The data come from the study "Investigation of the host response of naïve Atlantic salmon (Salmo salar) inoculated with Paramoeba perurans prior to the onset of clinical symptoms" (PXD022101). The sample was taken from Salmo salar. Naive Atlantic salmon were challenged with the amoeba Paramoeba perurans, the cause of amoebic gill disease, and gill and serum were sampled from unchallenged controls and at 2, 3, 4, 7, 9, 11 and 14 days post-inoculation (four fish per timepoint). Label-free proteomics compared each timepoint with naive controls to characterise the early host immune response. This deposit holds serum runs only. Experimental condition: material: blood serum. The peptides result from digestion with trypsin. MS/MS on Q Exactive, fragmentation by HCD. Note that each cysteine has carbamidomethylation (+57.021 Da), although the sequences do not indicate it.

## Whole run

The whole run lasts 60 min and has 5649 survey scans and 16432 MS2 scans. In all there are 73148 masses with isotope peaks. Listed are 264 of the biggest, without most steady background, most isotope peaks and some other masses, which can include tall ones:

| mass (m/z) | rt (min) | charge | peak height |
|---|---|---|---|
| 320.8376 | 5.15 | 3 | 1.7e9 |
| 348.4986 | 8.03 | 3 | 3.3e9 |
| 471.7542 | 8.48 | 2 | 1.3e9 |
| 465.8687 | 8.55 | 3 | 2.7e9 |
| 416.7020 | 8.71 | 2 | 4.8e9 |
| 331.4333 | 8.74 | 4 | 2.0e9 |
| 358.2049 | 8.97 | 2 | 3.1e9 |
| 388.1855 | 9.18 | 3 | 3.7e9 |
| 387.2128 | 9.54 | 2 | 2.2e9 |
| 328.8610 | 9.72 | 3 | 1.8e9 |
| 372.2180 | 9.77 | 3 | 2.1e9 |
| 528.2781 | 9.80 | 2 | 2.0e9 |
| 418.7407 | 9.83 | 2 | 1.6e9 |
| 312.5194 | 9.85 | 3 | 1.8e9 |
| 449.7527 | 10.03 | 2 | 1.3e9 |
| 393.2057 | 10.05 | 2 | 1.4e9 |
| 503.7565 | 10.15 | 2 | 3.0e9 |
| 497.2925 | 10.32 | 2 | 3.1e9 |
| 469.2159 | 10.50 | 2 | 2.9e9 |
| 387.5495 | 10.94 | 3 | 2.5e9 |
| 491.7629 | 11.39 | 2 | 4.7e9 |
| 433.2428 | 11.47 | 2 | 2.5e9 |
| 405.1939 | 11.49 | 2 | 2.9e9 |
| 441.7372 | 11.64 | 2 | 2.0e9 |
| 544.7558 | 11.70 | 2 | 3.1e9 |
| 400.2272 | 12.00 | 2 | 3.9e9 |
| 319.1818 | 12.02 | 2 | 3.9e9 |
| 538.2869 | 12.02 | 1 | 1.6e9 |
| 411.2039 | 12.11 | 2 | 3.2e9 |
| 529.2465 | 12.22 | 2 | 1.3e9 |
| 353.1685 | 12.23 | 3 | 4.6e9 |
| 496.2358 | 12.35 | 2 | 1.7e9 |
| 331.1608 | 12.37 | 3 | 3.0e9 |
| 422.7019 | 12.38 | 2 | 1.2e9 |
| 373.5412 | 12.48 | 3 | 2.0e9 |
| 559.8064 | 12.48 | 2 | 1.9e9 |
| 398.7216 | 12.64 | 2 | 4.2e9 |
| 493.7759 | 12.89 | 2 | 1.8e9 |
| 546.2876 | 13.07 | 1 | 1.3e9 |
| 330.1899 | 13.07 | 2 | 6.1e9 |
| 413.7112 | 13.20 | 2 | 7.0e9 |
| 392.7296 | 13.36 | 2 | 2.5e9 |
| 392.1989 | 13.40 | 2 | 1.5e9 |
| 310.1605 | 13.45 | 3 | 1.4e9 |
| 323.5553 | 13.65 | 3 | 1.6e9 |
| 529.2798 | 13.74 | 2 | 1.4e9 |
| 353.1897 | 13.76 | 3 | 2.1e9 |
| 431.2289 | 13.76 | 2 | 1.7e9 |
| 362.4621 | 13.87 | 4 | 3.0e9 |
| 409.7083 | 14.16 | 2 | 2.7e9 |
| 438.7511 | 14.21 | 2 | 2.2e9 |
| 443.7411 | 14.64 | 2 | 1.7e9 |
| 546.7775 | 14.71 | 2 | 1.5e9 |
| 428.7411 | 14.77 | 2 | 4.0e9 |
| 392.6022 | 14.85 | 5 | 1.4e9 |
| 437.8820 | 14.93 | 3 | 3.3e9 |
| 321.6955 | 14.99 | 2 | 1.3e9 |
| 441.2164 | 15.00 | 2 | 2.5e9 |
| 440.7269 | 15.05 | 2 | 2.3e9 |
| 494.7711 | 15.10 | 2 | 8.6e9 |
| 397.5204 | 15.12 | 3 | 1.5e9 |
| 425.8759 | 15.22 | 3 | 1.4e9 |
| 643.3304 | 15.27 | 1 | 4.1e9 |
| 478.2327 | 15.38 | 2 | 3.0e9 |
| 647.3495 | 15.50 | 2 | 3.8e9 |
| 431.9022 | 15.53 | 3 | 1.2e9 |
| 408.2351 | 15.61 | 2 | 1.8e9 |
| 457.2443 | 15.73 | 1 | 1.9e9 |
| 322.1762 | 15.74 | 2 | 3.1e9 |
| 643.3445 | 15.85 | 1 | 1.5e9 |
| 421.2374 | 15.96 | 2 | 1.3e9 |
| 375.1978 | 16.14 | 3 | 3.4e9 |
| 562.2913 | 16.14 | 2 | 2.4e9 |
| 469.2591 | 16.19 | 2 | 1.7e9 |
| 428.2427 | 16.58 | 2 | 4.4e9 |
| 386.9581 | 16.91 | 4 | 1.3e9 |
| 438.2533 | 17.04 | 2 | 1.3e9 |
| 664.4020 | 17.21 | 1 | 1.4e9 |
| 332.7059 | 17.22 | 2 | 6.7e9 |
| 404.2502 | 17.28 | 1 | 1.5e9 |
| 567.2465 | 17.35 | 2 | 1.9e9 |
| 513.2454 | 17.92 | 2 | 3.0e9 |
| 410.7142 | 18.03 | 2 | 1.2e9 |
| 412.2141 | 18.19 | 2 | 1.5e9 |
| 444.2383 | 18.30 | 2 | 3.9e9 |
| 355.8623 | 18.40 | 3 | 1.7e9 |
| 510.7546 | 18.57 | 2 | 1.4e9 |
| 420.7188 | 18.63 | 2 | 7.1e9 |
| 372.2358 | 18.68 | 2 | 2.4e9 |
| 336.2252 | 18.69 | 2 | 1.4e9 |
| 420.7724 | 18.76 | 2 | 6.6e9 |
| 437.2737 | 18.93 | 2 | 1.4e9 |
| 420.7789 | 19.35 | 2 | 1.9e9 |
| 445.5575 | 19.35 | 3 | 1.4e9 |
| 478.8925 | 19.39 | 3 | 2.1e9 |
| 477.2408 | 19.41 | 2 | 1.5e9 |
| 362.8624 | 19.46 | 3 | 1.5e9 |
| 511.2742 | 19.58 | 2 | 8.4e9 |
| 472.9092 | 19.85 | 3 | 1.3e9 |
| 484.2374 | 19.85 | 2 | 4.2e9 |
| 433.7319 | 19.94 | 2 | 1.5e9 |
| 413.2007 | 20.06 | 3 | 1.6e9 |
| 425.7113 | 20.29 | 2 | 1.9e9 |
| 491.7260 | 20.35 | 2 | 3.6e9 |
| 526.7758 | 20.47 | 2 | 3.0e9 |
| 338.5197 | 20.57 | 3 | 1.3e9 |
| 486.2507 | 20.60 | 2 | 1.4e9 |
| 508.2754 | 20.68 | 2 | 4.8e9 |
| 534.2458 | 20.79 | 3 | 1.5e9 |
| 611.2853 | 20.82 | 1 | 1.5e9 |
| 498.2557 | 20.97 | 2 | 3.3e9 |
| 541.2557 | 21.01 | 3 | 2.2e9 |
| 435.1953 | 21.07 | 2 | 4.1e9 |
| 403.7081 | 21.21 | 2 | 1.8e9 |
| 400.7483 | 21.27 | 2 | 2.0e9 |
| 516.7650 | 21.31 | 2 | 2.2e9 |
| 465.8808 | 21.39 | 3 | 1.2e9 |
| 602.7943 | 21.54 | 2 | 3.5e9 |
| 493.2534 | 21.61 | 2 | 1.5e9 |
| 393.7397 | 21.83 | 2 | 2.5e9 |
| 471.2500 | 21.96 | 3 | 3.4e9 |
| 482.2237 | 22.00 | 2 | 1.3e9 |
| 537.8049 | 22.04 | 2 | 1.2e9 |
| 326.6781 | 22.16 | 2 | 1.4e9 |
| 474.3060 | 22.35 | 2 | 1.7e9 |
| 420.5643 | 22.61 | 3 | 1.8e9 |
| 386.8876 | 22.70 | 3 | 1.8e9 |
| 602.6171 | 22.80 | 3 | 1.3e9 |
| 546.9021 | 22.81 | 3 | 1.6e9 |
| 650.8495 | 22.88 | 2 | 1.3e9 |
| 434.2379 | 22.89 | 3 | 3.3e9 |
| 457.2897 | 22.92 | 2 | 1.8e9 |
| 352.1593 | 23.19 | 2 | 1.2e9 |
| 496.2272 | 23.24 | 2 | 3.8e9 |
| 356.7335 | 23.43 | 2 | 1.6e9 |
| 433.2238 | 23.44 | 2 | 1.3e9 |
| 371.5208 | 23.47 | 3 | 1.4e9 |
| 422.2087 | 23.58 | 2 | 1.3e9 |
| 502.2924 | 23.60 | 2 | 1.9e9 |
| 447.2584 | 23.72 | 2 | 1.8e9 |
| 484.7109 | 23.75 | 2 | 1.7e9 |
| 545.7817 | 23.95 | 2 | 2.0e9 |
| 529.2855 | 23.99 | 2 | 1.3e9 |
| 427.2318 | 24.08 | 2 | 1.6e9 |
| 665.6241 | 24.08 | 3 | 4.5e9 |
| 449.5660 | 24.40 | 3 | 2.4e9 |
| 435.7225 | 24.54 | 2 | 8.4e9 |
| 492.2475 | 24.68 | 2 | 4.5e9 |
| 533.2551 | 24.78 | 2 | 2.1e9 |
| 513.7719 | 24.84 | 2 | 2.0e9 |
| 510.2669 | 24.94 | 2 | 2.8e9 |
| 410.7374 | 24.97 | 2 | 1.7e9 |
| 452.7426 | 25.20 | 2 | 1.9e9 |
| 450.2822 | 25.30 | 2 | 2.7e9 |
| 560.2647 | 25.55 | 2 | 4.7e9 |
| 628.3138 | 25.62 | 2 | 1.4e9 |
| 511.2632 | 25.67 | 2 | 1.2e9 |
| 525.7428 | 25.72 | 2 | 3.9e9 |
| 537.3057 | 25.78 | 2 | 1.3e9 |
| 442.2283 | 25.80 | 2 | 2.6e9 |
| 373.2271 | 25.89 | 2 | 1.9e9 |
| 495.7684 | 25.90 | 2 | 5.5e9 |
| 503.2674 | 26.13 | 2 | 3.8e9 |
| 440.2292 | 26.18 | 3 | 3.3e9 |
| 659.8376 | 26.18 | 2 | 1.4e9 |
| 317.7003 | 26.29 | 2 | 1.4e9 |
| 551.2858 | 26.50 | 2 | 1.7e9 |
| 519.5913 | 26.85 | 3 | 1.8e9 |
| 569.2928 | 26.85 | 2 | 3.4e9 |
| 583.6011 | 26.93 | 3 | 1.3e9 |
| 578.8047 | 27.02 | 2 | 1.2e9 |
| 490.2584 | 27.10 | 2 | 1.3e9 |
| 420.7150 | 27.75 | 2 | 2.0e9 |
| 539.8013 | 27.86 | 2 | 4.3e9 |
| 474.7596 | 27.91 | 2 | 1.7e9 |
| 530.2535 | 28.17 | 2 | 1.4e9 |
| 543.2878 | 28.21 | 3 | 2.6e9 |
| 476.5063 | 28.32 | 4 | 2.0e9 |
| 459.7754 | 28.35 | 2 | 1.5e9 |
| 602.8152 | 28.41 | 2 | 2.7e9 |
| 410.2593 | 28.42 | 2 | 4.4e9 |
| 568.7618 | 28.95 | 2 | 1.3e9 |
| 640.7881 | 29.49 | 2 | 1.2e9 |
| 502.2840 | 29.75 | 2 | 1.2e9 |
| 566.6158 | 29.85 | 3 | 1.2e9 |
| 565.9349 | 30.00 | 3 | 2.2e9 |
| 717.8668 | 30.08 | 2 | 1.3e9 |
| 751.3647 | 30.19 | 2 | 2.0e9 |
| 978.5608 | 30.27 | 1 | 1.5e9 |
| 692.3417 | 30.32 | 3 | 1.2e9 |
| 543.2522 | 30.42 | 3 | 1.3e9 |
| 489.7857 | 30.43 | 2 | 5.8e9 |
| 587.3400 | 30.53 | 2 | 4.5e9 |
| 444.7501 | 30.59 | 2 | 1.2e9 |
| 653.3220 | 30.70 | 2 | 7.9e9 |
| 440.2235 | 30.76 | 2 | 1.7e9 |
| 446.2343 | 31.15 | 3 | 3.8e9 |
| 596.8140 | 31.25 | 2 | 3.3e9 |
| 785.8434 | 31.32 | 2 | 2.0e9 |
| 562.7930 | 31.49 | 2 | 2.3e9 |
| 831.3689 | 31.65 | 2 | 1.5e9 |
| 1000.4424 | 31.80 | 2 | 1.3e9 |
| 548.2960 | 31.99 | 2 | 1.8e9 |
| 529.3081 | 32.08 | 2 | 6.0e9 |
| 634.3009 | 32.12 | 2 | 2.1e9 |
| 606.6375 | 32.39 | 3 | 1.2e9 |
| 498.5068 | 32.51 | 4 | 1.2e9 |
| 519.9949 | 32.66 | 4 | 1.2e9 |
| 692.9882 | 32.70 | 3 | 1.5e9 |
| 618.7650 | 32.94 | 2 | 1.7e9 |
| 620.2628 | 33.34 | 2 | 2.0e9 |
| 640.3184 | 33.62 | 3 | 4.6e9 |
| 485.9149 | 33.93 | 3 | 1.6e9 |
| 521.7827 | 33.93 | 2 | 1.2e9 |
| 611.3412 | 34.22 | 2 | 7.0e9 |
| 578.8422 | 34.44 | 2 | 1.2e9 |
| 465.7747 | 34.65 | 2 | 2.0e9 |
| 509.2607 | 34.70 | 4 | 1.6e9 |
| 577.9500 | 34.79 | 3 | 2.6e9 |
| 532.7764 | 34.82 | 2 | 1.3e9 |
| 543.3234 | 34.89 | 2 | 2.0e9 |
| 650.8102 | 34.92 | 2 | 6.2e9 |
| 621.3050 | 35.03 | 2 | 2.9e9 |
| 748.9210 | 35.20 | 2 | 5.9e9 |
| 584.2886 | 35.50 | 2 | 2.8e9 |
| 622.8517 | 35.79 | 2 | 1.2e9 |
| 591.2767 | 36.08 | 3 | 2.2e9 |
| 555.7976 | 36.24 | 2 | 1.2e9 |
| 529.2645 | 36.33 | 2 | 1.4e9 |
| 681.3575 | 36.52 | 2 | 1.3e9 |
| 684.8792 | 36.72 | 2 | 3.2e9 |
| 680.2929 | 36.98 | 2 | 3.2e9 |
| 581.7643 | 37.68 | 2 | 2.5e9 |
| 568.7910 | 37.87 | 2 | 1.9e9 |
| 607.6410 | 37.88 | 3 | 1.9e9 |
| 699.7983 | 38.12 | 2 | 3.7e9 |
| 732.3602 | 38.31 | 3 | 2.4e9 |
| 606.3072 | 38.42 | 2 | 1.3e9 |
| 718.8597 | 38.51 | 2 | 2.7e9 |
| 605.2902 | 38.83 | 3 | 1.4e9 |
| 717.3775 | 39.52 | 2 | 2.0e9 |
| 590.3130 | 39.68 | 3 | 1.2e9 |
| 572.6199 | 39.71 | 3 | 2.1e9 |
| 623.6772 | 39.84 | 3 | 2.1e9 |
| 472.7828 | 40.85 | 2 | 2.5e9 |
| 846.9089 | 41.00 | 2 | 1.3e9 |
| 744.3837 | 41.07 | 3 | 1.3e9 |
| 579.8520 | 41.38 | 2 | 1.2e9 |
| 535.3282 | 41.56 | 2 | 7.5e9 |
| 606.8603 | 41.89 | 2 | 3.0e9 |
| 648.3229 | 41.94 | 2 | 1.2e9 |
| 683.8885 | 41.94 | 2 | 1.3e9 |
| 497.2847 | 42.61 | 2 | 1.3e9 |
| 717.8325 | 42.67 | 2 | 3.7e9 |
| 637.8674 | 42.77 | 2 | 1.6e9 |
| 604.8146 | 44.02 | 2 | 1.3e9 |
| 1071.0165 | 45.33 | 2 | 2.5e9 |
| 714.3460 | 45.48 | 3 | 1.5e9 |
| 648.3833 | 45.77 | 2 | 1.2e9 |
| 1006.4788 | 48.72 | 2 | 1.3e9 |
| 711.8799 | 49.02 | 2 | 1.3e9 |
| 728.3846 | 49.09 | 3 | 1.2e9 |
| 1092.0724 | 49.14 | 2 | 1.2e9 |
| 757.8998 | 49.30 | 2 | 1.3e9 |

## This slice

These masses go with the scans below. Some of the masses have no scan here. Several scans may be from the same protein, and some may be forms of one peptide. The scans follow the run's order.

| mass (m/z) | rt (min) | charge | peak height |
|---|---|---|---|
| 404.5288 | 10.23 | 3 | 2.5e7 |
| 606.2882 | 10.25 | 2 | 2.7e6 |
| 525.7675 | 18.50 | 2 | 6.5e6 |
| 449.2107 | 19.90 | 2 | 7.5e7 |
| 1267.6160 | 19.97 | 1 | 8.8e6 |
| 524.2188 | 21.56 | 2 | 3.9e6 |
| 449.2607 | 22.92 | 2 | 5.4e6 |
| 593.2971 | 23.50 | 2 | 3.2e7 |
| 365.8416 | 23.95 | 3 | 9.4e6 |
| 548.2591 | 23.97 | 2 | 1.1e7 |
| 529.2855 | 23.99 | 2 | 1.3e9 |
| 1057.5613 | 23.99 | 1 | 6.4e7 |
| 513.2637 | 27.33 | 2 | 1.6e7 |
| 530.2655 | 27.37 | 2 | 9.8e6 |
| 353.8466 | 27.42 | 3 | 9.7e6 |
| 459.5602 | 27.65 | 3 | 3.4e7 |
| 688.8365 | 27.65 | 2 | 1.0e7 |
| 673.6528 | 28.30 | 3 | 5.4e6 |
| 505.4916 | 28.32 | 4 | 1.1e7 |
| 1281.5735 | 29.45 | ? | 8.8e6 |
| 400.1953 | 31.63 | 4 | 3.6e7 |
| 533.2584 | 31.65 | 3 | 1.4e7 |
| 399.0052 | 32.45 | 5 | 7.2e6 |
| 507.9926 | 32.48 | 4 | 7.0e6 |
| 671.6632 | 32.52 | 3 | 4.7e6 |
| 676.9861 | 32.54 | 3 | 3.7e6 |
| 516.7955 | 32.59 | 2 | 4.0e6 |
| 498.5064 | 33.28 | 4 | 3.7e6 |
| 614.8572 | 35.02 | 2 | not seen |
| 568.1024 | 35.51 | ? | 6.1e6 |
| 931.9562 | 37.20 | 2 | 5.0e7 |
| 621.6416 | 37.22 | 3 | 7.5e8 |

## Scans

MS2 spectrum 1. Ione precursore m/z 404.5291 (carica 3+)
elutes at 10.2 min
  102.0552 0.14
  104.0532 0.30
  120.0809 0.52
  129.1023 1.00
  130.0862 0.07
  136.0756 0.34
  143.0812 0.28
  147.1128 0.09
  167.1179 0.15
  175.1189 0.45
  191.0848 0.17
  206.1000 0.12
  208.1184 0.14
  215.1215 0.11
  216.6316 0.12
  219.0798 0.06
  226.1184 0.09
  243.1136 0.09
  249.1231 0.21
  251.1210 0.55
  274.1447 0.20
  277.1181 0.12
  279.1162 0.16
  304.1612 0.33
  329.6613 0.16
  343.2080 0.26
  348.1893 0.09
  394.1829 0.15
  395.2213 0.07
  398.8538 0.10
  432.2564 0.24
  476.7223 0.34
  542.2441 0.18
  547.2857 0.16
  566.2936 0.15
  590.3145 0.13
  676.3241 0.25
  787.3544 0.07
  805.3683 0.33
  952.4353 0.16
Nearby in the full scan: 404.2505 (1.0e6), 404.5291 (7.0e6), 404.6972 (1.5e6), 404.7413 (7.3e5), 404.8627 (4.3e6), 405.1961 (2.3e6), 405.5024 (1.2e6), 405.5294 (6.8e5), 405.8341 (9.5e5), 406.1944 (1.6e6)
Best match: KMFEEDKER (99%)
Identified fragments:
* 102.0552 = immonium E
* 104.0532 = immonium M
* 120.0809 = immonium F
* 175.1189 = y1
* 208.1184 = y3-NH3^2
* 216.6316 = y3^2
* 243.1136 = b2-NH3
* 249.1231 = internal FE-CO
* 251.1210 = internal MF-CO
* 274.1447 = y4^2
* 277.1181 = internal FE
* 279.1162 = internal MF
* 304.1612 = y2
* 329.6613 = y5-H2O^2
* 394.1829 = y6-H2O^2
* 398.8538 = parent-NH3^3
* 432.2564 = y3
* 476.7223 = y7^2
* 542.2441 = y8^2
* 547.2857 = y4
* 676.3241 = y5
* 787.3544 = y6-H2O
* 805.3683 = y6
* 952.4353 = y7

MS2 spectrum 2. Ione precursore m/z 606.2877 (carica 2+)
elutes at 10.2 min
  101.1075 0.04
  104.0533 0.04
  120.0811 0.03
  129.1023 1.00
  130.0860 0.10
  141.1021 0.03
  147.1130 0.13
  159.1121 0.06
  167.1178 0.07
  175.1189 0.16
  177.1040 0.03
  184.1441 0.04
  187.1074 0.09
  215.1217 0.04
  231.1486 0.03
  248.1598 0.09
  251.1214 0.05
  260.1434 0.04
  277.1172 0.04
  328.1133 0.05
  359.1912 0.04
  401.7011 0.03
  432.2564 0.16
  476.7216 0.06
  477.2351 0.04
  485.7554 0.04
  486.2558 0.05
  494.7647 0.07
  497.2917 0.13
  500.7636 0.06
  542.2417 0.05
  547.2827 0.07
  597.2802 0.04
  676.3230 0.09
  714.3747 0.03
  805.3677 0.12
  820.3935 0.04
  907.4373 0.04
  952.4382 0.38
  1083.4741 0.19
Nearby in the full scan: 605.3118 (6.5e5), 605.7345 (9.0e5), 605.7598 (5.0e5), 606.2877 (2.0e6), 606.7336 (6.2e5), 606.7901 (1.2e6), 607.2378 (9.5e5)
Same neutral mass as scan 1, in a different charge state and at about the same time. The peaks in common include scan 1's y1, y3, y4, y5, y6, y7, y7^2 and y8^2.
Best match: KMFEEDKER (99%)
Identified fragments:
* 101.1075 = a1
* 104.0533 = immonium M
* 120.0811 = immonium F
* 175.1189 = y1
* 260.1434 = b2
* 432.2564 = y3
* 476.7216 = y7^2
* 542.2417 = y8^2
* 547.2827 = y4
* 597.2802 = parent-H2O^2
* 676.3230 = y5
* 805.3677 = y6
* 952.4382 = y7
* 1083.4741 = y8

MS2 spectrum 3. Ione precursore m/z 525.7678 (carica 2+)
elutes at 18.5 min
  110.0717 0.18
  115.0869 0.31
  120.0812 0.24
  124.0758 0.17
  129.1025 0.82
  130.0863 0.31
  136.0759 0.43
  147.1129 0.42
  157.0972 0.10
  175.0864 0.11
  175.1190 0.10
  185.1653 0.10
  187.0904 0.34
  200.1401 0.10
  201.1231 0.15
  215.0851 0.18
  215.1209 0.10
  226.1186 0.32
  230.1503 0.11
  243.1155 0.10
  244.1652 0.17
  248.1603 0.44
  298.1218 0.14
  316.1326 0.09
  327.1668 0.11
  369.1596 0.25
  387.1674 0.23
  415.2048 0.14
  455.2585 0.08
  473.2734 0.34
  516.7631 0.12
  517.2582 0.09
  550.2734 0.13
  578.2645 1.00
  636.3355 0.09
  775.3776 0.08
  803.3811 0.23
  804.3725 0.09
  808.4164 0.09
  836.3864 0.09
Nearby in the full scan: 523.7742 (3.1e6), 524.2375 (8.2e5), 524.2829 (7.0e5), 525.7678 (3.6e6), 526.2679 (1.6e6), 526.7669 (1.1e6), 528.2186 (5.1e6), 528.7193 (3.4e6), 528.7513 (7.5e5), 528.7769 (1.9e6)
Best match: no confident match

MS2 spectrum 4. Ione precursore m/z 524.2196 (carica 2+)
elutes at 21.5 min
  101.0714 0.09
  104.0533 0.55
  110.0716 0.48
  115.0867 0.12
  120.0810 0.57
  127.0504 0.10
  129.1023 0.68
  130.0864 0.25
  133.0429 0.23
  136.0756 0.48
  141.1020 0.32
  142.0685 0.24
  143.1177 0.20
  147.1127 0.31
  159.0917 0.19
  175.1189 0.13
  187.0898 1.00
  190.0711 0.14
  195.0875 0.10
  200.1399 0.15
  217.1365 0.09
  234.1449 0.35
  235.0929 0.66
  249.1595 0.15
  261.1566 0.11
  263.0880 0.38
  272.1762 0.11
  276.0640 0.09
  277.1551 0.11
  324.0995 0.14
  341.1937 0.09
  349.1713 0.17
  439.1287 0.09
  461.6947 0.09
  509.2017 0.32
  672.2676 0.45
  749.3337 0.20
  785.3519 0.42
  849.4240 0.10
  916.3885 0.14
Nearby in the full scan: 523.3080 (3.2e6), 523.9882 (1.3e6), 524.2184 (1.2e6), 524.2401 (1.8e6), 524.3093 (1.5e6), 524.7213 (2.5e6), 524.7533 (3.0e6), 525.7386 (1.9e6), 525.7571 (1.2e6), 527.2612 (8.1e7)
Best match: MMIYCDSK (99%)
Identified fragments:
* 104.0533 = immonium M
* 129.1023 = y1-H2O
* 130.0864 = y1-NH3
* 133.0429 = immonium C(cam)
* 136.0756 = immonium Y
* 147.1127 = y1
* 234.1449 = y2
* 235.0929 = a2
* 249.1595 = internal IY-CO
* 263.0880 = b2
* 276.0640 = internal CD
* 277.1551 = internal IY
* 324.0995 = internal YC
* 349.1713 = y3
* 439.1287 = internal YCD
* 509.2017 = y4
* 672.2676 = y5
* 785.3519 = y6
* 916.3885 = y7

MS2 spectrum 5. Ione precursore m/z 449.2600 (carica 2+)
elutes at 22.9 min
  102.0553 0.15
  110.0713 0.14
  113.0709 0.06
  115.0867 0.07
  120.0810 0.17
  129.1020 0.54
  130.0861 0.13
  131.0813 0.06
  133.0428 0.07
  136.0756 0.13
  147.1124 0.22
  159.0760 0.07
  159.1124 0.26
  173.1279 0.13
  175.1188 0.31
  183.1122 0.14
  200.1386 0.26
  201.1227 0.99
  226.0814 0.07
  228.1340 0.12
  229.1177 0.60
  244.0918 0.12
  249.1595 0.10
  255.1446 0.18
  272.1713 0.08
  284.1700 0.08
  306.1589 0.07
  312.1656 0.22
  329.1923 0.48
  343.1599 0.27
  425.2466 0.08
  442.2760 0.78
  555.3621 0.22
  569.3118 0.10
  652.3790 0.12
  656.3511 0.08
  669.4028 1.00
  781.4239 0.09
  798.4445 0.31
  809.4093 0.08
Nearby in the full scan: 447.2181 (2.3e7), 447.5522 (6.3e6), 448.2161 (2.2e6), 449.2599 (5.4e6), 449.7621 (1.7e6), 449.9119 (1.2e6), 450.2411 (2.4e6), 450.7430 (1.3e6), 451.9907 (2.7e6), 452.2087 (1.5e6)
Best match: VENILGPR (99%)
Identified fragments:
* 102.0553 = immonium E
* 175.1188 = y1
* 200.1386 = internal NI-CO
* 201.1227 = a2
* 226.0814 = internal EN-H2O
* 228.1340 = internal NI
* 229.1177 = b2
* 244.0918 = internal EN
* 255.1446 = y2-NH3
* 272.1713 = y2
* 312.1656 = y3-NH3
* 329.1923 = y3
* 343.1599 = b3
* 425.2466 = y4-NH3
* 442.2760 = y4
* 555.3621 = y5
* 652.3790 = y6-NH3
* 669.4028 = y6
* 781.4239 = y7-NH3
* 798.4445 = y7

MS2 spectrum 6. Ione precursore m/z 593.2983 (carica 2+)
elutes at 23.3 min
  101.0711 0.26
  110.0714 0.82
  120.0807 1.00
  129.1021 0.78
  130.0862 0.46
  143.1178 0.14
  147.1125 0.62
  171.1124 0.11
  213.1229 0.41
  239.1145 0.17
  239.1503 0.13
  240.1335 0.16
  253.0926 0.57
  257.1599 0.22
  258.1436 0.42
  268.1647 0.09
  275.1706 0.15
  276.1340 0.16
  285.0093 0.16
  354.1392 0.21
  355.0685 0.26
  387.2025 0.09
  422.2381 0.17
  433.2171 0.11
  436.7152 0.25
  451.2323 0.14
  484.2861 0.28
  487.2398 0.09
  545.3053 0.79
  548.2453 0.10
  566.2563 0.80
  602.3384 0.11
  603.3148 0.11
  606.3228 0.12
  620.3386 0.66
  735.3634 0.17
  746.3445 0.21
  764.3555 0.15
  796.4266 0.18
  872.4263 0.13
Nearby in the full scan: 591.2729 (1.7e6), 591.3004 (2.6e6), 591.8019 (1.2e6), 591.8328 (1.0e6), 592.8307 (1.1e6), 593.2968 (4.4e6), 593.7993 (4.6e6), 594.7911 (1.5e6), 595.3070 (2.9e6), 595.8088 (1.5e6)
Best match: (ac)-GLTHDPTFQK (99%)
Identified fragments:
* 101.0711 = immonium Q
* 110.0714 = immonium H
* 120.0807 = immonium F
* 129.1021 = y1-H2O
* 130.0862 = y1-NH3
* 147.1125 = y1
* 213.1229 = b2
* 239.1145 = internal TH
* 253.0926 = internal HD
* 257.1599 = y2-H2O
* 258.1436 = y2-NH3
* 275.1706 = y2
* 276.1340 = internal FQ
* 354.1392 = internal THD
* 422.2381 = y3
* 433.2171 = b4-H2O
* 436.7152 = y7^2
* 451.2323 = b4
* 487.2398 = y8^2
* 548.2453 = b5-H2O
* 566.2563 = b5
* 603.3148 = y5-NH3
* 620.3386 = y5
* 735.3634 = y6
* 746.3445 = b7-H2O
* 764.3555 = b7
* 872.4263 = y7

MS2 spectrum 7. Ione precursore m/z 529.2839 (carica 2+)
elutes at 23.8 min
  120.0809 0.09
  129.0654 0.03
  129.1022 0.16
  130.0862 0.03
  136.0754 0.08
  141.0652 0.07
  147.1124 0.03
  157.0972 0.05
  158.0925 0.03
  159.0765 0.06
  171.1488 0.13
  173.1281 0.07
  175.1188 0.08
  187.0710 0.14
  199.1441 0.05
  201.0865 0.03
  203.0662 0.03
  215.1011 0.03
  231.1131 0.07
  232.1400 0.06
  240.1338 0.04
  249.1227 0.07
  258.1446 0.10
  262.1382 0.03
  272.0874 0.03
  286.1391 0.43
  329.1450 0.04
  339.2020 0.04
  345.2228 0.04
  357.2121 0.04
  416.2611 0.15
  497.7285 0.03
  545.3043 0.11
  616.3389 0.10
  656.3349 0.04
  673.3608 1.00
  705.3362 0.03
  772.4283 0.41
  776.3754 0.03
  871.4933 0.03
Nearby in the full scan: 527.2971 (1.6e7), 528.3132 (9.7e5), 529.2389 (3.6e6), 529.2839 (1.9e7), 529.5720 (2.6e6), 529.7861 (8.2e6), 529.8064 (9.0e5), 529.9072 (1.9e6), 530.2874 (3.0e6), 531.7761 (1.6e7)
Best match: ADVVGAEALGR (99%)
Identified fragments:
* 129.0654 = internal GA
* 129.1022 = internal VG-CO
* 157.0972 = internal VG
* 158.0925 = y1-NH3
* 159.0765 = a2
* 171.1488 = internal VV-CO
* 175.1188 = y1
* 187.0710 = b2
* 199.1441 = internal VV
* 201.0865 = internal AE
* 215.1011 = internal DV
* 232.1400 = y2
* 258.1446 = a3
* 286.1391 = b3
* 329.1450 = internal GAEA
* 345.2228 = y3
* 416.2611 = y4
* 545.3043 = y5
* 616.3389 = y6
* 656.3349 = y7-NH3
* 673.3608 = y7
* 772.4283 = y8
* 871.4933 = y9

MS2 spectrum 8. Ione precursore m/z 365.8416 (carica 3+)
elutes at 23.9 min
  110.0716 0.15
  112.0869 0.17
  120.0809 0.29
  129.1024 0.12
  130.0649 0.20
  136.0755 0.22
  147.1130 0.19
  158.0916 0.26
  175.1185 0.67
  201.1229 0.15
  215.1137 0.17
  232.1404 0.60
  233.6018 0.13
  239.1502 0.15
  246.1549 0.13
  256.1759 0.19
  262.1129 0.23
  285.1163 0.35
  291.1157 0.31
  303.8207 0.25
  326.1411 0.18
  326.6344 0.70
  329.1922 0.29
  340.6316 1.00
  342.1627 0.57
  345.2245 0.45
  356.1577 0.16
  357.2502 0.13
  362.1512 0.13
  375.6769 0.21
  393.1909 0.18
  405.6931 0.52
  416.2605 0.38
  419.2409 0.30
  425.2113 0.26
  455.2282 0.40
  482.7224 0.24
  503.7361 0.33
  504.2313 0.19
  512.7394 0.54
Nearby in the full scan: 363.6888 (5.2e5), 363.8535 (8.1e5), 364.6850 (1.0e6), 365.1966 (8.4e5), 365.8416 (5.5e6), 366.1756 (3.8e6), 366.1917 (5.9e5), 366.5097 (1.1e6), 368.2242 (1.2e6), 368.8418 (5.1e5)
Against scan 7, the neutral mass is about 37.95 Da heavier. The peaks in common include that scan's y1, y2, y3 and y4.
Best match: ADVVGAEALGR plus a calcium ion in place of two protons (+37.947 Da), site not determined (90%)
Identified fragments:
* 112.0869 = immonium R-NH3
* 158.0916 = y1-NH3
* 175.1185 = y1
* 215.1137 = y2-NH3
* 232.1404 = y2
* 303.8207 = y9^3
* 342.1627 = y10^3
* 345.2245 = y3
* 356.1577 = y7^2
* 405.6931 = y8^2
* 416.2605 = y4
* 455.2282 = y9^2
* 503.7361 = y10-H2O^2
* 504.2313 = y10-NH3^2
* 512.7394 = y10^2

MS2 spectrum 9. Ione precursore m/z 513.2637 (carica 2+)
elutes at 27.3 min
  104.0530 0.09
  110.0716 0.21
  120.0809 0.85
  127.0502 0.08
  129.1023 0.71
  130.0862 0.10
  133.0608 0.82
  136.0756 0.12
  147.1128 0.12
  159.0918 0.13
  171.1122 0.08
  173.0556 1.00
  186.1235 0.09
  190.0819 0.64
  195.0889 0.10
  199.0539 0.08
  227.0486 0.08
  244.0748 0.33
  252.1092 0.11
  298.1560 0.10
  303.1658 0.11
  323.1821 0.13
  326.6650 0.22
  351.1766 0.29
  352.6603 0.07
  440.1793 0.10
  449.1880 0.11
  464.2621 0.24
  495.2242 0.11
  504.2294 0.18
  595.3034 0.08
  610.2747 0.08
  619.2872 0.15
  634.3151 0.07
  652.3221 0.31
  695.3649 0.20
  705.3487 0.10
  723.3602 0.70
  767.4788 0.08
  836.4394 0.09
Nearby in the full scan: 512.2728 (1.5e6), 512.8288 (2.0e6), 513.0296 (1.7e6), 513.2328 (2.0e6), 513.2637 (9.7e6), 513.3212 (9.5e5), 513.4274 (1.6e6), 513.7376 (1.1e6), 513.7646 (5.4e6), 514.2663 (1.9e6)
Best match: HGGVIMGAIGN (99%)
Identified fragments:
* 104.0530 = immonium M
* 110.0716 = immonium H
* 133.0608 = y1
* 171.1122 = internal IG
* 173.0556 = y2-NH3
* 190.0819 = y2
* 195.0889 = b2
* 252.1092 = b3
* 298.1560 = b6^2
* 303.1658 = y3
* 323.1821 = a4
* 326.6650 = b7^2
* 351.1766 = b4
* 464.2621 = b5
* 595.3034 = b6
* 634.3151 = b7-H2O
* 652.3221 = b7
* 695.3649 = a8
* 705.3487 = b8-H2O
* 723.3602 = b8
* 836.4394 = b9

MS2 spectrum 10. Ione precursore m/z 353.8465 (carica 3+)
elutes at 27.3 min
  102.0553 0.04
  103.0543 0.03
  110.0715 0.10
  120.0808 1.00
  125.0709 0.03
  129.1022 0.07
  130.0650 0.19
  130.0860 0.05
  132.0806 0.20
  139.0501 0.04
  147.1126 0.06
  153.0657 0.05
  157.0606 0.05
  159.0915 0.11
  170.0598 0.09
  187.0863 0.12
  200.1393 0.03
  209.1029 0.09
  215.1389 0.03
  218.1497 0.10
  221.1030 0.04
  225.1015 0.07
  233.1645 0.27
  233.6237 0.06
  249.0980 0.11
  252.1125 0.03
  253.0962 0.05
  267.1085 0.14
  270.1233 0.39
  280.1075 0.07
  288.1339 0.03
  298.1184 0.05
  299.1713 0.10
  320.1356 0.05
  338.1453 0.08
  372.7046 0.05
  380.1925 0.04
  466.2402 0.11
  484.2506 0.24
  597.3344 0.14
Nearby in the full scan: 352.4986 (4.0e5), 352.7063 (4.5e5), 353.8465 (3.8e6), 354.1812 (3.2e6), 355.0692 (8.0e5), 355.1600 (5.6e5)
Best match: EWFIEHAK (99%)
Identified fragments:
* 102.0553 = a1
* 110.0715 = immonium H
* 120.0808 = immonium F
* 129.1022 = y1-H2O
* 130.0860 = y1-NH3
* 147.1126 = y1
* 159.0915 = immonium W
* 200.1393 = y2-H2O
* 209.1029 = internal HA
* 218.1497 = y2
* 233.6237 = y4-H2O^2
* 249.0980 = internal EH-H2O
* 267.1085 = internal EH
* 288.1339 = a2
* 298.1184 = b2-H2O
* 299.1713 = y5^2
* 320.1356 = internal EHA-H2O
* 338.1453 = internal EHA
* 372.7046 = y6^2
* 380.1925 = internal IEH
* 466.2402 = y4-H2O
* 484.2506 = y4
* 597.3344 = y5

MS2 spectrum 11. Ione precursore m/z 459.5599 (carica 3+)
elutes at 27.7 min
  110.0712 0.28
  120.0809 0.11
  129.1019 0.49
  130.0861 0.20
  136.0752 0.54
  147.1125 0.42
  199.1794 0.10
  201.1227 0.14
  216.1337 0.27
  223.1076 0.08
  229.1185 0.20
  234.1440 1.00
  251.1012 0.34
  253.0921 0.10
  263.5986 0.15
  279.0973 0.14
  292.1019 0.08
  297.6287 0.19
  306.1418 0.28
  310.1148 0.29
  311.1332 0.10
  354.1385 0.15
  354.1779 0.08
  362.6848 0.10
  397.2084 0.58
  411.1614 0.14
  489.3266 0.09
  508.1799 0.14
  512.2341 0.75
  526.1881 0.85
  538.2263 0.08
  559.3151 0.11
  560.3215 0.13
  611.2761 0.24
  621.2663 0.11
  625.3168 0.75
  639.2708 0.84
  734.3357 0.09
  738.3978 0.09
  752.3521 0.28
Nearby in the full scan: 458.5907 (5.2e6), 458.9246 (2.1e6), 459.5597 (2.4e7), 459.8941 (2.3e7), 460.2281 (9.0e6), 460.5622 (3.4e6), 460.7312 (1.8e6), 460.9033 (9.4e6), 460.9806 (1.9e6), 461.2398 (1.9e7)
Best match: TDHGDILIDYSK (99%)
Identified fragments:
* 110.0712 = immonium H
* 129.1019 = y1-H2O
* 130.0861 = y1-NH3
* 136.0752 = immonium Y
* 147.1125 = y1
* 201.1227 = internal DI-CO
* 216.1337 = y2-H2O
* 223.1076 = internal YS-CO
* 229.1185 = internal DI
* 234.1440 = y2
* 251.1012 = internal YS
* 253.0921 = internal DH
* 263.5986 = b5^2
* 279.0973 = internal DY
* 310.1148 = internal DHG
* 311.1332 = b6-H2O^2
* 354.1385 = b3
* 397.2084 = y3
* 411.1614 = b4
* 508.1799 = b5-H2O
* 512.2341 = y4
* 526.1881 = b5
* 611.2761 = a6
* 621.2663 = b6-H2O
* 625.3168 = y5
* 639.2708 = b6
* 738.3978 = y6
* 752.3521 = b7

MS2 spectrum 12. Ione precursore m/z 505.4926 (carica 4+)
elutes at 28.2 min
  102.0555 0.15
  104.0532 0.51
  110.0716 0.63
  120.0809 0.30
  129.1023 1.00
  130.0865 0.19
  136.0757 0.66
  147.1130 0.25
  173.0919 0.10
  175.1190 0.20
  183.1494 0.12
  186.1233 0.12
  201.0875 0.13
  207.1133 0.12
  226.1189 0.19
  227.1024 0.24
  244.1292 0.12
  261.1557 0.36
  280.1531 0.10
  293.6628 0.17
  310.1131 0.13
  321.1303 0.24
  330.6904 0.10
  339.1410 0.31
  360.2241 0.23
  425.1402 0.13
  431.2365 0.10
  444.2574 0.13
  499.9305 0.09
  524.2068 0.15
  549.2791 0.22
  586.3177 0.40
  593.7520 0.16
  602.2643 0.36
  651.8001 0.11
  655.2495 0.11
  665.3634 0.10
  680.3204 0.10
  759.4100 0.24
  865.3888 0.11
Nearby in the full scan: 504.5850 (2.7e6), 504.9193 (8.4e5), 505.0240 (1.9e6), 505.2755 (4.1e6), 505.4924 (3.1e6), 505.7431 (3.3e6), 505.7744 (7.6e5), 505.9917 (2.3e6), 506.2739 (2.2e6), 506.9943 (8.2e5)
Best match: SNHPIMVDGHDVMPEVNK (99%)
Identified fragments:
* 102.0555 = immonium E
* 104.0532 = immonium M
* 110.0716 = immonium H
* 129.1023 = y1-H2O
* 130.0865 = y1-NH3
* 147.1130 = y1
* 227.1024 = internal PE
* 244.1292 = y2-NH3
* 261.1557 = y2
* 293.6628 = y5^2
* 310.1131 = internal DGH
* 321.1303 = b3-H2O
* 339.1410 = b3
* 360.2241 = y3
* 425.1402 = internal DGHD
* 549.2791 = b5
* 586.3177 = y5
* 593.7520 = b11-NH3^2
* 602.2643 = b11^2
* 651.8001 = b12^2
* 680.3204 = b6

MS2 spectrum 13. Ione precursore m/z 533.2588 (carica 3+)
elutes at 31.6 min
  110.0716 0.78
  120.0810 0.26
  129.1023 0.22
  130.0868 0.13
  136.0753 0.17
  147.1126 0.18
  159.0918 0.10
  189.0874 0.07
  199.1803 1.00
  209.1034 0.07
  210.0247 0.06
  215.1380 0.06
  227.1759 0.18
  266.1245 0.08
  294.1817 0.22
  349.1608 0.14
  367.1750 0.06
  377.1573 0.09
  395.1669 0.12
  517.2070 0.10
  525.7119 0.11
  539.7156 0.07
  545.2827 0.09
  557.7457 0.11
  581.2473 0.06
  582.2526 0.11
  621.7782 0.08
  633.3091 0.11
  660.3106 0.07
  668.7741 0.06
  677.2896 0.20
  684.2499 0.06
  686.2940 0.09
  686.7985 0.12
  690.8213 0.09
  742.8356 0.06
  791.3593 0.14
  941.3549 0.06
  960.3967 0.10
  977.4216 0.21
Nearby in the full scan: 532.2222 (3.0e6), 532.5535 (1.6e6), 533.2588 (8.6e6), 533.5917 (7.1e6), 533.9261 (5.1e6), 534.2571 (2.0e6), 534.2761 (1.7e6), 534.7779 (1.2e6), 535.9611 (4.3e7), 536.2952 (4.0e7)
Best match: LLEGAHWMDNHFK (99%)
Identified fragments:
* 110.0716 = immonium H
* 120.0810 = immonium F
* 129.1023 = y1-H2O
* 130.0868 = y1-NH3
* 147.1126 = y1
* 159.0918 = immonium W
* 199.1803 = a2
* 209.1034 = internal AH
* 227.1759 = b2
* 266.1245 = internal GAH
* 294.1817 = y2
* 395.1669 = internal EGAH
* 545.2827 = y4
* 557.7457 = y8^2
* 621.7782 = y10^2
* 660.3106 = y5
* 677.2896 = y11-H2O^2
* 686.2940 = y11^2
* 686.7985 = y11^2 13C
* 742.8356 = y12^2
* 791.3593 = y6
* 960.3967 = y7-NH3
* 977.4216 = y7

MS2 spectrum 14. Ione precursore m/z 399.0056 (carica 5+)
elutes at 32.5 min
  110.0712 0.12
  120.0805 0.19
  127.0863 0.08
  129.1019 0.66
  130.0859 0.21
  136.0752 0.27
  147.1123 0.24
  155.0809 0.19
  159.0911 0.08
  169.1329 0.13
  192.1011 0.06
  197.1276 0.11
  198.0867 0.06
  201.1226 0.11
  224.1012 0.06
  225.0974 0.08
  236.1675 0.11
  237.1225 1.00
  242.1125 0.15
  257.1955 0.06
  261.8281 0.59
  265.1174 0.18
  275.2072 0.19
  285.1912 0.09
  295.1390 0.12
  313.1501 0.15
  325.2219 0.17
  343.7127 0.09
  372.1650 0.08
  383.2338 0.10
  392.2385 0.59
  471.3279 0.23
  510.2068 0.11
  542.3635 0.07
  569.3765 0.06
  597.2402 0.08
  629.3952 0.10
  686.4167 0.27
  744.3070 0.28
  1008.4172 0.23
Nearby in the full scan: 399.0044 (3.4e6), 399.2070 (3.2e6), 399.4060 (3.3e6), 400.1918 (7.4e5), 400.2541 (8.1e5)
Best match: TYFSHWADLSPGSAPVKK (99%)
Identified fragments:
* 110.0712 = immonium H
* 120.0805 = immonium F
* 127.0863 = internal PG-CO
* 129.1019 = y1-H2O
* 130.0859 = y1-NH3
* 136.0752 = immonium Y
* 147.1123 = y1
* 155.0809 = internal PG
* 159.0911 = immonium W
* 169.1329 = internal PV-CO
* 197.1276 = internal PV
* 201.1226 = internal LS
* 224.1012 = internal SPG-H2O
* 225.0974 = internal SH
* 236.1675 = y4^2
* 237.1225 = a2
* 242.1125 = internal SPG
* 257.1955 = y2-H2O
* 261.8281 = y8^3
* 265.1174 = b2
* 275.2072 = y2
* 313.1501 = internal PGSA
* 325.2219 = internal PVK
* 343.7127 = y7^2
* 372.1650 = internal FSH
* 383.2338 = y8-H2O^2
* 392.2385 = y8^2
* 471.3279 = y4
* 510.2068 = internal HWAD
* 542.3635 = y5
* 629.3952 = y6
* 686.4167 = y7
* 1008.4172 = b8

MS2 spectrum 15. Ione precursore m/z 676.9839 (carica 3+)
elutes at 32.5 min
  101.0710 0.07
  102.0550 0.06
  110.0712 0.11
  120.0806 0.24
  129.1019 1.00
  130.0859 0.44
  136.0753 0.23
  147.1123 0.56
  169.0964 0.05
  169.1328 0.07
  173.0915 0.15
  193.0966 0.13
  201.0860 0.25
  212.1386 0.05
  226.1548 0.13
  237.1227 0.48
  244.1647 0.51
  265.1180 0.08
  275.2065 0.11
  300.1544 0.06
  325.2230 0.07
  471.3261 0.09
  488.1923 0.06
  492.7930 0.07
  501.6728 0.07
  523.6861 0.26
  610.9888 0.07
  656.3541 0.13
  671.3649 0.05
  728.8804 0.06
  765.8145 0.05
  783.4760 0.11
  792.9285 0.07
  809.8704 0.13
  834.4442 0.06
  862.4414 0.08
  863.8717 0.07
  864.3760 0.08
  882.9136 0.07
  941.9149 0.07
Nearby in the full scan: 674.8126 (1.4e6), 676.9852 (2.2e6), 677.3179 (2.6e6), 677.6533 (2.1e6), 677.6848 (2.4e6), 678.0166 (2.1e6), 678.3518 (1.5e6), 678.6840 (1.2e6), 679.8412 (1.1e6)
Best match: TYFSHWADLSPGSAPVKK and a calcium ion in place of two protons (+37.947 Da), position not fixed by the fragments (40%)
Identified fragments:
* 110.0712 = immonium H
* 120.0806 = immonium F
* 129.1019 = y1-H2O
* 130.0859 = y1-NH3
* 136.0753 = immonium Y
* 147.1123 = y1
* 169.0964 = internal AP
* 237.1227 = a2
* 265.1180 = b2
* 275.2065 = y2
* 325.2230 = internal PVK
* 471.3261 = y4
* 523.6861 = b8^2
* 783.4760 = y8
* 882.9136 = y16^2
* 941.9149 = b17^2

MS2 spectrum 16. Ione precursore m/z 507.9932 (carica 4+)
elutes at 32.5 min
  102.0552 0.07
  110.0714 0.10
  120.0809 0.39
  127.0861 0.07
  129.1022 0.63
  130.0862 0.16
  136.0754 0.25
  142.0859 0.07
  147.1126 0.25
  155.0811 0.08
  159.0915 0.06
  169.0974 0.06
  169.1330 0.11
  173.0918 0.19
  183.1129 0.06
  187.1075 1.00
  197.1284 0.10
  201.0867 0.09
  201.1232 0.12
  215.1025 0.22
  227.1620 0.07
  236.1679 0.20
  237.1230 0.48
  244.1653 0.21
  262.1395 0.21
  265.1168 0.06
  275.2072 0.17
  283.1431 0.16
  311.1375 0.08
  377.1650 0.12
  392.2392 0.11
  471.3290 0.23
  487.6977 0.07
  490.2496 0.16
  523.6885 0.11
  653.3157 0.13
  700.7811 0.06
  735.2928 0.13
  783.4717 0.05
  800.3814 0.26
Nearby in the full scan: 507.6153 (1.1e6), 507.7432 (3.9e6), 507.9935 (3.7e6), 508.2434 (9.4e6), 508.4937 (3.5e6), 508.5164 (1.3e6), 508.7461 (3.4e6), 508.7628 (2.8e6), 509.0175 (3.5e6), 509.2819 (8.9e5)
Best match: TYFSHWADLSPGSAPVKK and a calcium ion in place of two protons (+37.947 Da), position not fixed by the fragments (40%)
Identified fragments:
* 110.0714 = immonium H
* 120.0809 = immonium F
* 127.0861 = internal PG-CO
* 129.1022 = y1-H2O
* 130.0862 = y1-NH3
* 136.0754 = immonium Y
* 147.1126 = y1
* 155.0811 = internal PG
* 159.0915 = immonium W
* 169.0974 = internal AP
* 169.1330 = internal PV-CO
* 183.1129 = internal LS-H2O
* 197.1284 = internal PV
* 201.1232 = internal LS
* 236.1679 = y4^2
* 237.1230 = a2
* 265.1168 = b2
* 275.2072 = y2
* 283.1431 = internal YF-CO
* 311.1375 = internal YF
* 392.2392 = y8^2
* 471.3290 = y4
* 523.6885 = b8^2
* 700.7811 = b12^2
* 735.2928 = b13-H2O^2
* 783.4717 = y8
* 800.3814 = y15-H2O^2

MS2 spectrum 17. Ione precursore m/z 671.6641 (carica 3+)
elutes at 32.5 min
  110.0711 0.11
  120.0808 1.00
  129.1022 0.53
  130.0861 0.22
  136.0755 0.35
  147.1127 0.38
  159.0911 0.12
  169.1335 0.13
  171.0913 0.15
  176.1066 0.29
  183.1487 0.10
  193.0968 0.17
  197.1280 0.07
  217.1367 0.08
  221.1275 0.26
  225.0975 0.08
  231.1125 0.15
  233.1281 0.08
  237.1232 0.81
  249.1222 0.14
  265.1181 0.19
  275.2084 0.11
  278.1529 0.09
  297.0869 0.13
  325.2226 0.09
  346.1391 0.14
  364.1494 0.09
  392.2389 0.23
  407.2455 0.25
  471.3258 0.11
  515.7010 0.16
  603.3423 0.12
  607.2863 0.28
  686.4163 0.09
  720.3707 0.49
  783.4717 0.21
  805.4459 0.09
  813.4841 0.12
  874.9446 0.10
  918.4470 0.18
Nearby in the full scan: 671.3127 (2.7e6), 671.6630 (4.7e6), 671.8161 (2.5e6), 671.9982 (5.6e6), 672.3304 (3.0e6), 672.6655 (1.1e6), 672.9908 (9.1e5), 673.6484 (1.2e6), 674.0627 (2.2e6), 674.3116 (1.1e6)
Best match: TYFSHWADLSPGSAPVKK with a sodium ion in place of a proton (+21.982 Da); the site is not settled (40%)
Identified fragments:
* 110.0711 = immonium H
* 120.0808 = immonium F
* 129.1022 = y1-H2O
* 130.0861 = y1-NH3
* 136.0755 = immonium Y
* 147.1127 = y1
* 159.0911 = immonium W
* 169.1335 = internal PV-CO
* 197.1280 = internal PV
* 225.0975 = internal SH
* 237.1232 = a2
* 265.1181 = b2
* 275.2084 = y2
* 325.2226 = internal PVK
* 392.2389 = y8^2
* 471.3258 = y4
* 515.7010 = b8^2
* 686.4163 = y7
* 783.4717 = y8
* 874.9446 = y16^2

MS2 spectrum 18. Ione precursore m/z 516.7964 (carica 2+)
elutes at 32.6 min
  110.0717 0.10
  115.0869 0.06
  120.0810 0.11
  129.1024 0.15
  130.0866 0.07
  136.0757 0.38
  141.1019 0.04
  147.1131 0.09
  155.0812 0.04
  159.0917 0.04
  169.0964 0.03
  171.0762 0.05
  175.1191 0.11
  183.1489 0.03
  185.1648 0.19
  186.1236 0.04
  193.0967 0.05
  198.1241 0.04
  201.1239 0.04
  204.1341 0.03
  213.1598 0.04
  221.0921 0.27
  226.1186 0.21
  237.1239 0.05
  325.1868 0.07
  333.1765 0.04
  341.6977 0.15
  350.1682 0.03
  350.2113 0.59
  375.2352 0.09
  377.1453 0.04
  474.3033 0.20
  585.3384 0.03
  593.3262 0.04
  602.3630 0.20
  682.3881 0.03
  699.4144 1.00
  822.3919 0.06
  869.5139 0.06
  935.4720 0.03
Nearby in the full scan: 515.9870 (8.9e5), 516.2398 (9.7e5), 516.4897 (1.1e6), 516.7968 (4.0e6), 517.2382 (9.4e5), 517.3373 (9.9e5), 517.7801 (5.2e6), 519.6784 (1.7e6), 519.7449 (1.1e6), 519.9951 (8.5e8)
Best match: YGIPQVSIR (99%)
Identified fragments:
* 136.0757 = immonium Y
* 175.1191 = y1
* 193.0967 = a2
* 198.1241 = internal PQ-CO
* 201.1239 = internal SI
* 221.0921 = b2
* 226.1186 = internal PQ
* 325.1868 = internal PQV
* 341.6977 = y6-NH3^2
* 350.2113 = y6^2
* 375.2352 = y3
* 474.3033 = y4
* 585.3384 = y5-NH3
* 602.3630 = y5
* 682.3881 = y6-NH3
* 699.4144 = y6
* 869.5139 = y8

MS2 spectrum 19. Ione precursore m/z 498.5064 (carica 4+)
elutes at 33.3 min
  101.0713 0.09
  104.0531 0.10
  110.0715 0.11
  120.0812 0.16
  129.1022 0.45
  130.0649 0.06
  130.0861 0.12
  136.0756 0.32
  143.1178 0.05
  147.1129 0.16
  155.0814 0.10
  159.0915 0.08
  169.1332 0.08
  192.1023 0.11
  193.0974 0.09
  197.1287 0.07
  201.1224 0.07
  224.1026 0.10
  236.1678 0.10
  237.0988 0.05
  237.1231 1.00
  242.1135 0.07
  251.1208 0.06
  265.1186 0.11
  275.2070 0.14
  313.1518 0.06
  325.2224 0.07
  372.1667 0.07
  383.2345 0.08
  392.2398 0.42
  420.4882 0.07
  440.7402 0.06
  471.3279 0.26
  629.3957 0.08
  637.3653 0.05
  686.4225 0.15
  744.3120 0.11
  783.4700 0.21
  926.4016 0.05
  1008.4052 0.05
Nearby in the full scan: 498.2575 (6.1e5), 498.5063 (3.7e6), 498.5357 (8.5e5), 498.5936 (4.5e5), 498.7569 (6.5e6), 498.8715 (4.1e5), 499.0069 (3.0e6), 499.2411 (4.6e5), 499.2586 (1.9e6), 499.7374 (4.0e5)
The same neutral mass as scan 14, in a different charge state. The peaks in common include that scan's b2, y1, y2, y4, y4^2, y6, y7 and y8^2.
Best match: TYFSHWADLSPGSAPVKK (90%)
Identified fragments:
* 110.0715 = immonium H
* 120.0812 = immonium F
* 129.1022 = y1-H2O
* 130.0861 = y1-NH3
* 136.0756 = immonium Y
* 147.1129 = y1
* 155.0814 = internal PG
* 159.0915 = immonium W
* 169.1332 = internal PV-CO
* 197.1287 = internal PV
* 201.1224 = internal LS
* 224.1026 = internal SPG-H2O
* 236.1678 = y4^2
* 237.1231 = a2
* 242.1135 = internal SPG
* 265.1186 = b2
* 275.2070 = y2
* 313.1518 = internal PGSA
* 325.2224 = internal PVK
* 372.1667 = internal FSH
* 383.2345 = y8-H2O^2
* 392.2398 = y8^2
* 471.3279 = y4
* 629.3957 = y6
* 686.4225 = y7
* 783.4700 = y8

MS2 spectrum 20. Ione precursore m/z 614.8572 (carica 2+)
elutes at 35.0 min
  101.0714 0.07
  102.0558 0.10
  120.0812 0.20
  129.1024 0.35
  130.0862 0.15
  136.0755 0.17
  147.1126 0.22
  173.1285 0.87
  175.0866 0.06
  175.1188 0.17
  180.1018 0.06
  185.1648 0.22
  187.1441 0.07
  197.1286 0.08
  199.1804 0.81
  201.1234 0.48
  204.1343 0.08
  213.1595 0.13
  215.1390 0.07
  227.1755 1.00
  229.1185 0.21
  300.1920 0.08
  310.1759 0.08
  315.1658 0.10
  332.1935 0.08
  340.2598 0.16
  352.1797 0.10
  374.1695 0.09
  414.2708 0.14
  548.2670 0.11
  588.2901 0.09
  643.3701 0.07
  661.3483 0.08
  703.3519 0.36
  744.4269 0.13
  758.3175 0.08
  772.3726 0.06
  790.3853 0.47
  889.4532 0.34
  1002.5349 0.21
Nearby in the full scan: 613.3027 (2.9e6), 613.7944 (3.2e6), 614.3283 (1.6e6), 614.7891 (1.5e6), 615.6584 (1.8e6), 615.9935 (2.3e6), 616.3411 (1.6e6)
Best match: LLLVCDVALGR (75%)
Identified fragments:
* 175.1188 = y1
* 199.1804 = a2
* 227.1755 = b2
* 340.2598 = b3
* 772.3726 = y7-H2O
* 790.3853 = y7
* 889.4532 = y8
* 1002.5349 = y9

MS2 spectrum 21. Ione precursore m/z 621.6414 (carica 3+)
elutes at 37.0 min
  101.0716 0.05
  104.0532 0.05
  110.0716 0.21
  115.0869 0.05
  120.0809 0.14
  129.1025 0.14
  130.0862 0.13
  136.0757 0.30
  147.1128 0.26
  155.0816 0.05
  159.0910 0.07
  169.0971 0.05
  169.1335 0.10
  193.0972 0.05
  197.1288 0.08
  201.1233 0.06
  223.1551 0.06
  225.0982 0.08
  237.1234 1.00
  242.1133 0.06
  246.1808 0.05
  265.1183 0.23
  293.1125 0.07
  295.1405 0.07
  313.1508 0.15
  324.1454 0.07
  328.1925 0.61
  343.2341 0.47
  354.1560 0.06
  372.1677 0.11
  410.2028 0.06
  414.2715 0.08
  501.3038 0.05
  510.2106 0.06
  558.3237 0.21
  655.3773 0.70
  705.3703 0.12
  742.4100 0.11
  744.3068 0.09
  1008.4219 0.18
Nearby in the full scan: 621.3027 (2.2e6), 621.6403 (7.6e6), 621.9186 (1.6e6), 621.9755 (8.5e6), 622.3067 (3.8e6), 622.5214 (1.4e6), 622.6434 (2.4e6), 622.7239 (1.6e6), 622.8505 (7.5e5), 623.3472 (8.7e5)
Compared with scan 14, the neutral mass is about 128.09 Da lighter. Shared peaks include scan 14's b2, b8 and y1. Shifted by that mass, divided by the ion's charge: scan 14's y4 to 343.2341 (y3 here), y5 to 414.2715 (y4 here), y6 to 501.3038 (y5 here), y7 to 558.3237 (y6 here), y8^2 to 328.1925 (y7^2 here).
Best match: TYFSHWADLSPGSAPVK (99%)
Identified fragments:
* 110.0716 = immonium H
* 120.0809 = immonium F
* 129.1025 = y1-H2O
* 130.0862 = y1-NH3
* 136.0757 = immonium Y
* 147.1128 = y1
* 155.0816 = internal PG
* 159.0910 = immonium W
* 169.0971 = internal AP
* 169.1335 = internal PV-CO
* 197.1288 = internal PV
* 201.1233 = internal LS
* 225.0982 = internal SH
* 237.1234 = a2
* 242.1133 = internal SPG
* 246.1808 = y2
* 265.1183 = b2
* 313.1508 = internal PGSA
* 324.1454 = internal HW
* 328.1925 = y7^2
* 343.2341 = y3
* 354.1560 = internal FSH-H2O
* 372.1677 = internal FSH
* 410.2028 = internal PGSAP
* 414.2715 = y4
* 501.3038 = y5
* 510.2106 = internal HWAD
* 558.3237 = y6
* 655.3773 = y7
* 742.4100 = y8
* 1008.4219 = b8

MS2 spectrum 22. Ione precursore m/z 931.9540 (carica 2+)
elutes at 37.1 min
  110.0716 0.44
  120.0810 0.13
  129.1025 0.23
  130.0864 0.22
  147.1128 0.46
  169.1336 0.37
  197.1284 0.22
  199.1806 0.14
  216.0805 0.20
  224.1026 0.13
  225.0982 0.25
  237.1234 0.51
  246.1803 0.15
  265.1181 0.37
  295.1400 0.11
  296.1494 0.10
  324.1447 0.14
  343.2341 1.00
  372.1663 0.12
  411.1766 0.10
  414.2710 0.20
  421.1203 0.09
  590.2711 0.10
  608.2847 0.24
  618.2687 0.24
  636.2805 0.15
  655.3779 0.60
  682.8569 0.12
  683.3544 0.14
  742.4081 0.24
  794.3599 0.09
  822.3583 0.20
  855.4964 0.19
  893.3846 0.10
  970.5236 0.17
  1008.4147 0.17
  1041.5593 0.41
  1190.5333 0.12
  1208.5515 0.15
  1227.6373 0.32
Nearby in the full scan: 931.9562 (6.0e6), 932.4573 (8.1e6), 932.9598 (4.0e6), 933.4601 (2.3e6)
Same neutral mass as scan 21, in a different charge state and at about the same time. The peaks in common include scan 21's b2, b8, y1, y2, y3, y4, y7 and y8.
Best match: TYFSHWADLSPGSAPVK (99%)
Identified fragments:
* 110.0716 = immonium H
* 120.0810 = immonium F
* 129.1025 = y1-H2O
* 130.0864 = y1-NH3
* 147.1128 = y1
* 169.1336 = internal PV-CO
* 197.1284 = internal PV
* 225.0982 = internal SH
* 237.1234 = a2
* 246.1803 = y2
* 265.1181 = b2
* 296.1494 = internal HW-CO
* 324.1447 = internal HW
* 343.2341 = y3
* 372.1663 = internal FSH
* 411.1766 = internal SHW
* 414.2710 = y4
* 608.2847 = a5
* 618.2687 = b5-H2O
* 636.2805 = b5
* 655.3779 = y7
* 682.8569 = y13^2
* 683.3544 = y13^2 13C
* 742.4081 = y8
* 794.3599 = a6
* 822.3583 = b6
* 855.4964 = y9
* 893.3846 = b7
* 970.5236 = y10
* 1008.4147 = b8
* 1041.5593 = y11
* 1190.5333 = b10-H2O
* 1208.5515 = b10
* 1227.6373 = y12

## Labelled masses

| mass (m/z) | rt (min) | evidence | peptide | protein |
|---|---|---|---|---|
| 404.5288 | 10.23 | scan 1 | KMFEEDKER | Glucose-6-phosphate isomerase (A0A1S3PV75) |
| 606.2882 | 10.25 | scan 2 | KMFEEDKER | Glucose-6-phosphate isomerase (A0A1S3PV75) |
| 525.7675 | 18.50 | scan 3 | unknown | - |
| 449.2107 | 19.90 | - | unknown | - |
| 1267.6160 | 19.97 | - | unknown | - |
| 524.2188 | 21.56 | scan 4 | MMIYCDSK | Collagen alpha-1(XXII) chain isoform X1 (A0A1S3M3L4) |
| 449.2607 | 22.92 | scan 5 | VENILGPR | Collagen alpha-1(XXII) chain isoform X1 (A0A1S3M3L4) |
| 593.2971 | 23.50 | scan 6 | (ac)-GLTHDPTFQK | Glucose-6-phosphate isomerase (A0A1S3PV75) |
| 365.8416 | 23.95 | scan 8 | ADVVGAEALGR with a calcium ion in place of two protons (+37.947 Da) (unlocalised) | hba (or a close relative) |
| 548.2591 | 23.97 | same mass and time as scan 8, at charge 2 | ADVVGAEALGR with a calcium ion in place of two protons (+37.947 Da); the site is not settled | hba (or a close relative) |
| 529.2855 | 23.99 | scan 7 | ADVVGAEALGR | hba (or a close relative) |
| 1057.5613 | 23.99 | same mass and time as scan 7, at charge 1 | ADVVGAEALGR | hba (or a close relative) |
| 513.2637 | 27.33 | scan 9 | HGGVIMGAIGN | hba (or a close relative) |
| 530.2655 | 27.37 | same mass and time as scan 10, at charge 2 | EWFIEHAK | Glucose-6-phosphate isomerase (A0A1S3PV75) |
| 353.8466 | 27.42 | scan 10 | EWFIEHAK | Glucose-6-phosphate isomerase (A0A1S3PV75) |
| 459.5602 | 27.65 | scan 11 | TDHGDILIDYSK | Glucose-6-phosphate isomerase (A0A1S3PV75) |
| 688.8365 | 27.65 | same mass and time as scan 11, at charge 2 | TDHGDILIDYSK | Glucose-6-phosphate isomerase (A0A1S3PV75) |
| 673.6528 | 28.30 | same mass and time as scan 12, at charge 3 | SNHPIMVDGHDVMPEVNK | Glucose-6-phosphate isomerase (A0A1S3PV75) |
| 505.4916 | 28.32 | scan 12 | SNHPIMVDGHDVMPEVNK | Glucose-6-phosphate isomerase (A0A1S3PV75) |
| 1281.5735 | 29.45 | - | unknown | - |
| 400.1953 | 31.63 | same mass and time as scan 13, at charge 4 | LLEGAHWMDNHFK | Glucose-6-phosphate isomerase (A0A1S3PV75) |
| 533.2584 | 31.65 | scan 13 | LLEGAHWMDNHFK | Glucose-6-phosphate isomerase (A0A1S3PV75) |
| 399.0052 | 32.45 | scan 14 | TYFSHWADLSPGSAPVKK | hba (or a close relative) |
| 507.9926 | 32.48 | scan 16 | TYFSHWADLSPGSAPVKK + a calcium ion in place of two protons (+37.947 Da) (site open) (only a guess) | hba (or a close relative), if the peptide is right |
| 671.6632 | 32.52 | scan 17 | TYFSHWADLSPGSAPVKK with a sodium ion in place of a proton (+21.982 Da) (unlocalised) (only a guess) | hba (or a close relative), if the peptide is right |
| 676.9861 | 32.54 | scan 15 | TYFSHWADLSPGSAPVKK, carrying a calcium ion in place of two protons (+37.947 Da) at an undetermined site (only a guess) | hba (or a close relative), if the peptide is right |
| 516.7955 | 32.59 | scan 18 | YGIPQVSIR | Collagen alpha-1(XXII) chain isoform X1 (A0A1S3M3L4) |
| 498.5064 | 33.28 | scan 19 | TYFSHWADLSPGSAPVKK | hba (or a close relative) |
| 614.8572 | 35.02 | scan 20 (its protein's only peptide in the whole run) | LLLVCDVALGR (uncertain) | parp4, if the peptide is right (rests on one peptide) |
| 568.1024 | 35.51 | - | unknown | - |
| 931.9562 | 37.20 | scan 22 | TYFSHWADLSPGSAPVK | hba (or a close relative) |
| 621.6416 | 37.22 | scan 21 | TYFSHWADLSPGSAPVK | hba (or a close relative) |

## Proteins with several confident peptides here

- Scans 1, 2, 6, 10, 11, 12 and 13: 6 peptides of Glucose-6-phosphate isomerase (LOC106587569, A0A1S3PV75). These scans cover residues 2-11, 27-35, 45-56, 106-123, 226-233 and 295-307 of its 553 residues.
- Scans 4, 5 and 18: 3 peptides of Collagen alpha-1(XXII) chain isoform X1 (LOC106570233, A0A1S3M3L4). These scans cover residues 257-264, 322-330 and 424-431 of its 1624 residues.
- Scans 7, 8, 9, 14, 19, 21 and 22: 4 peptides of Hemoglobin subunit alpha (hba, P11251). These scans cover residues 22-32 and 42-70 of its 143 residues. Scans 15, 16 and 17 may belong here too.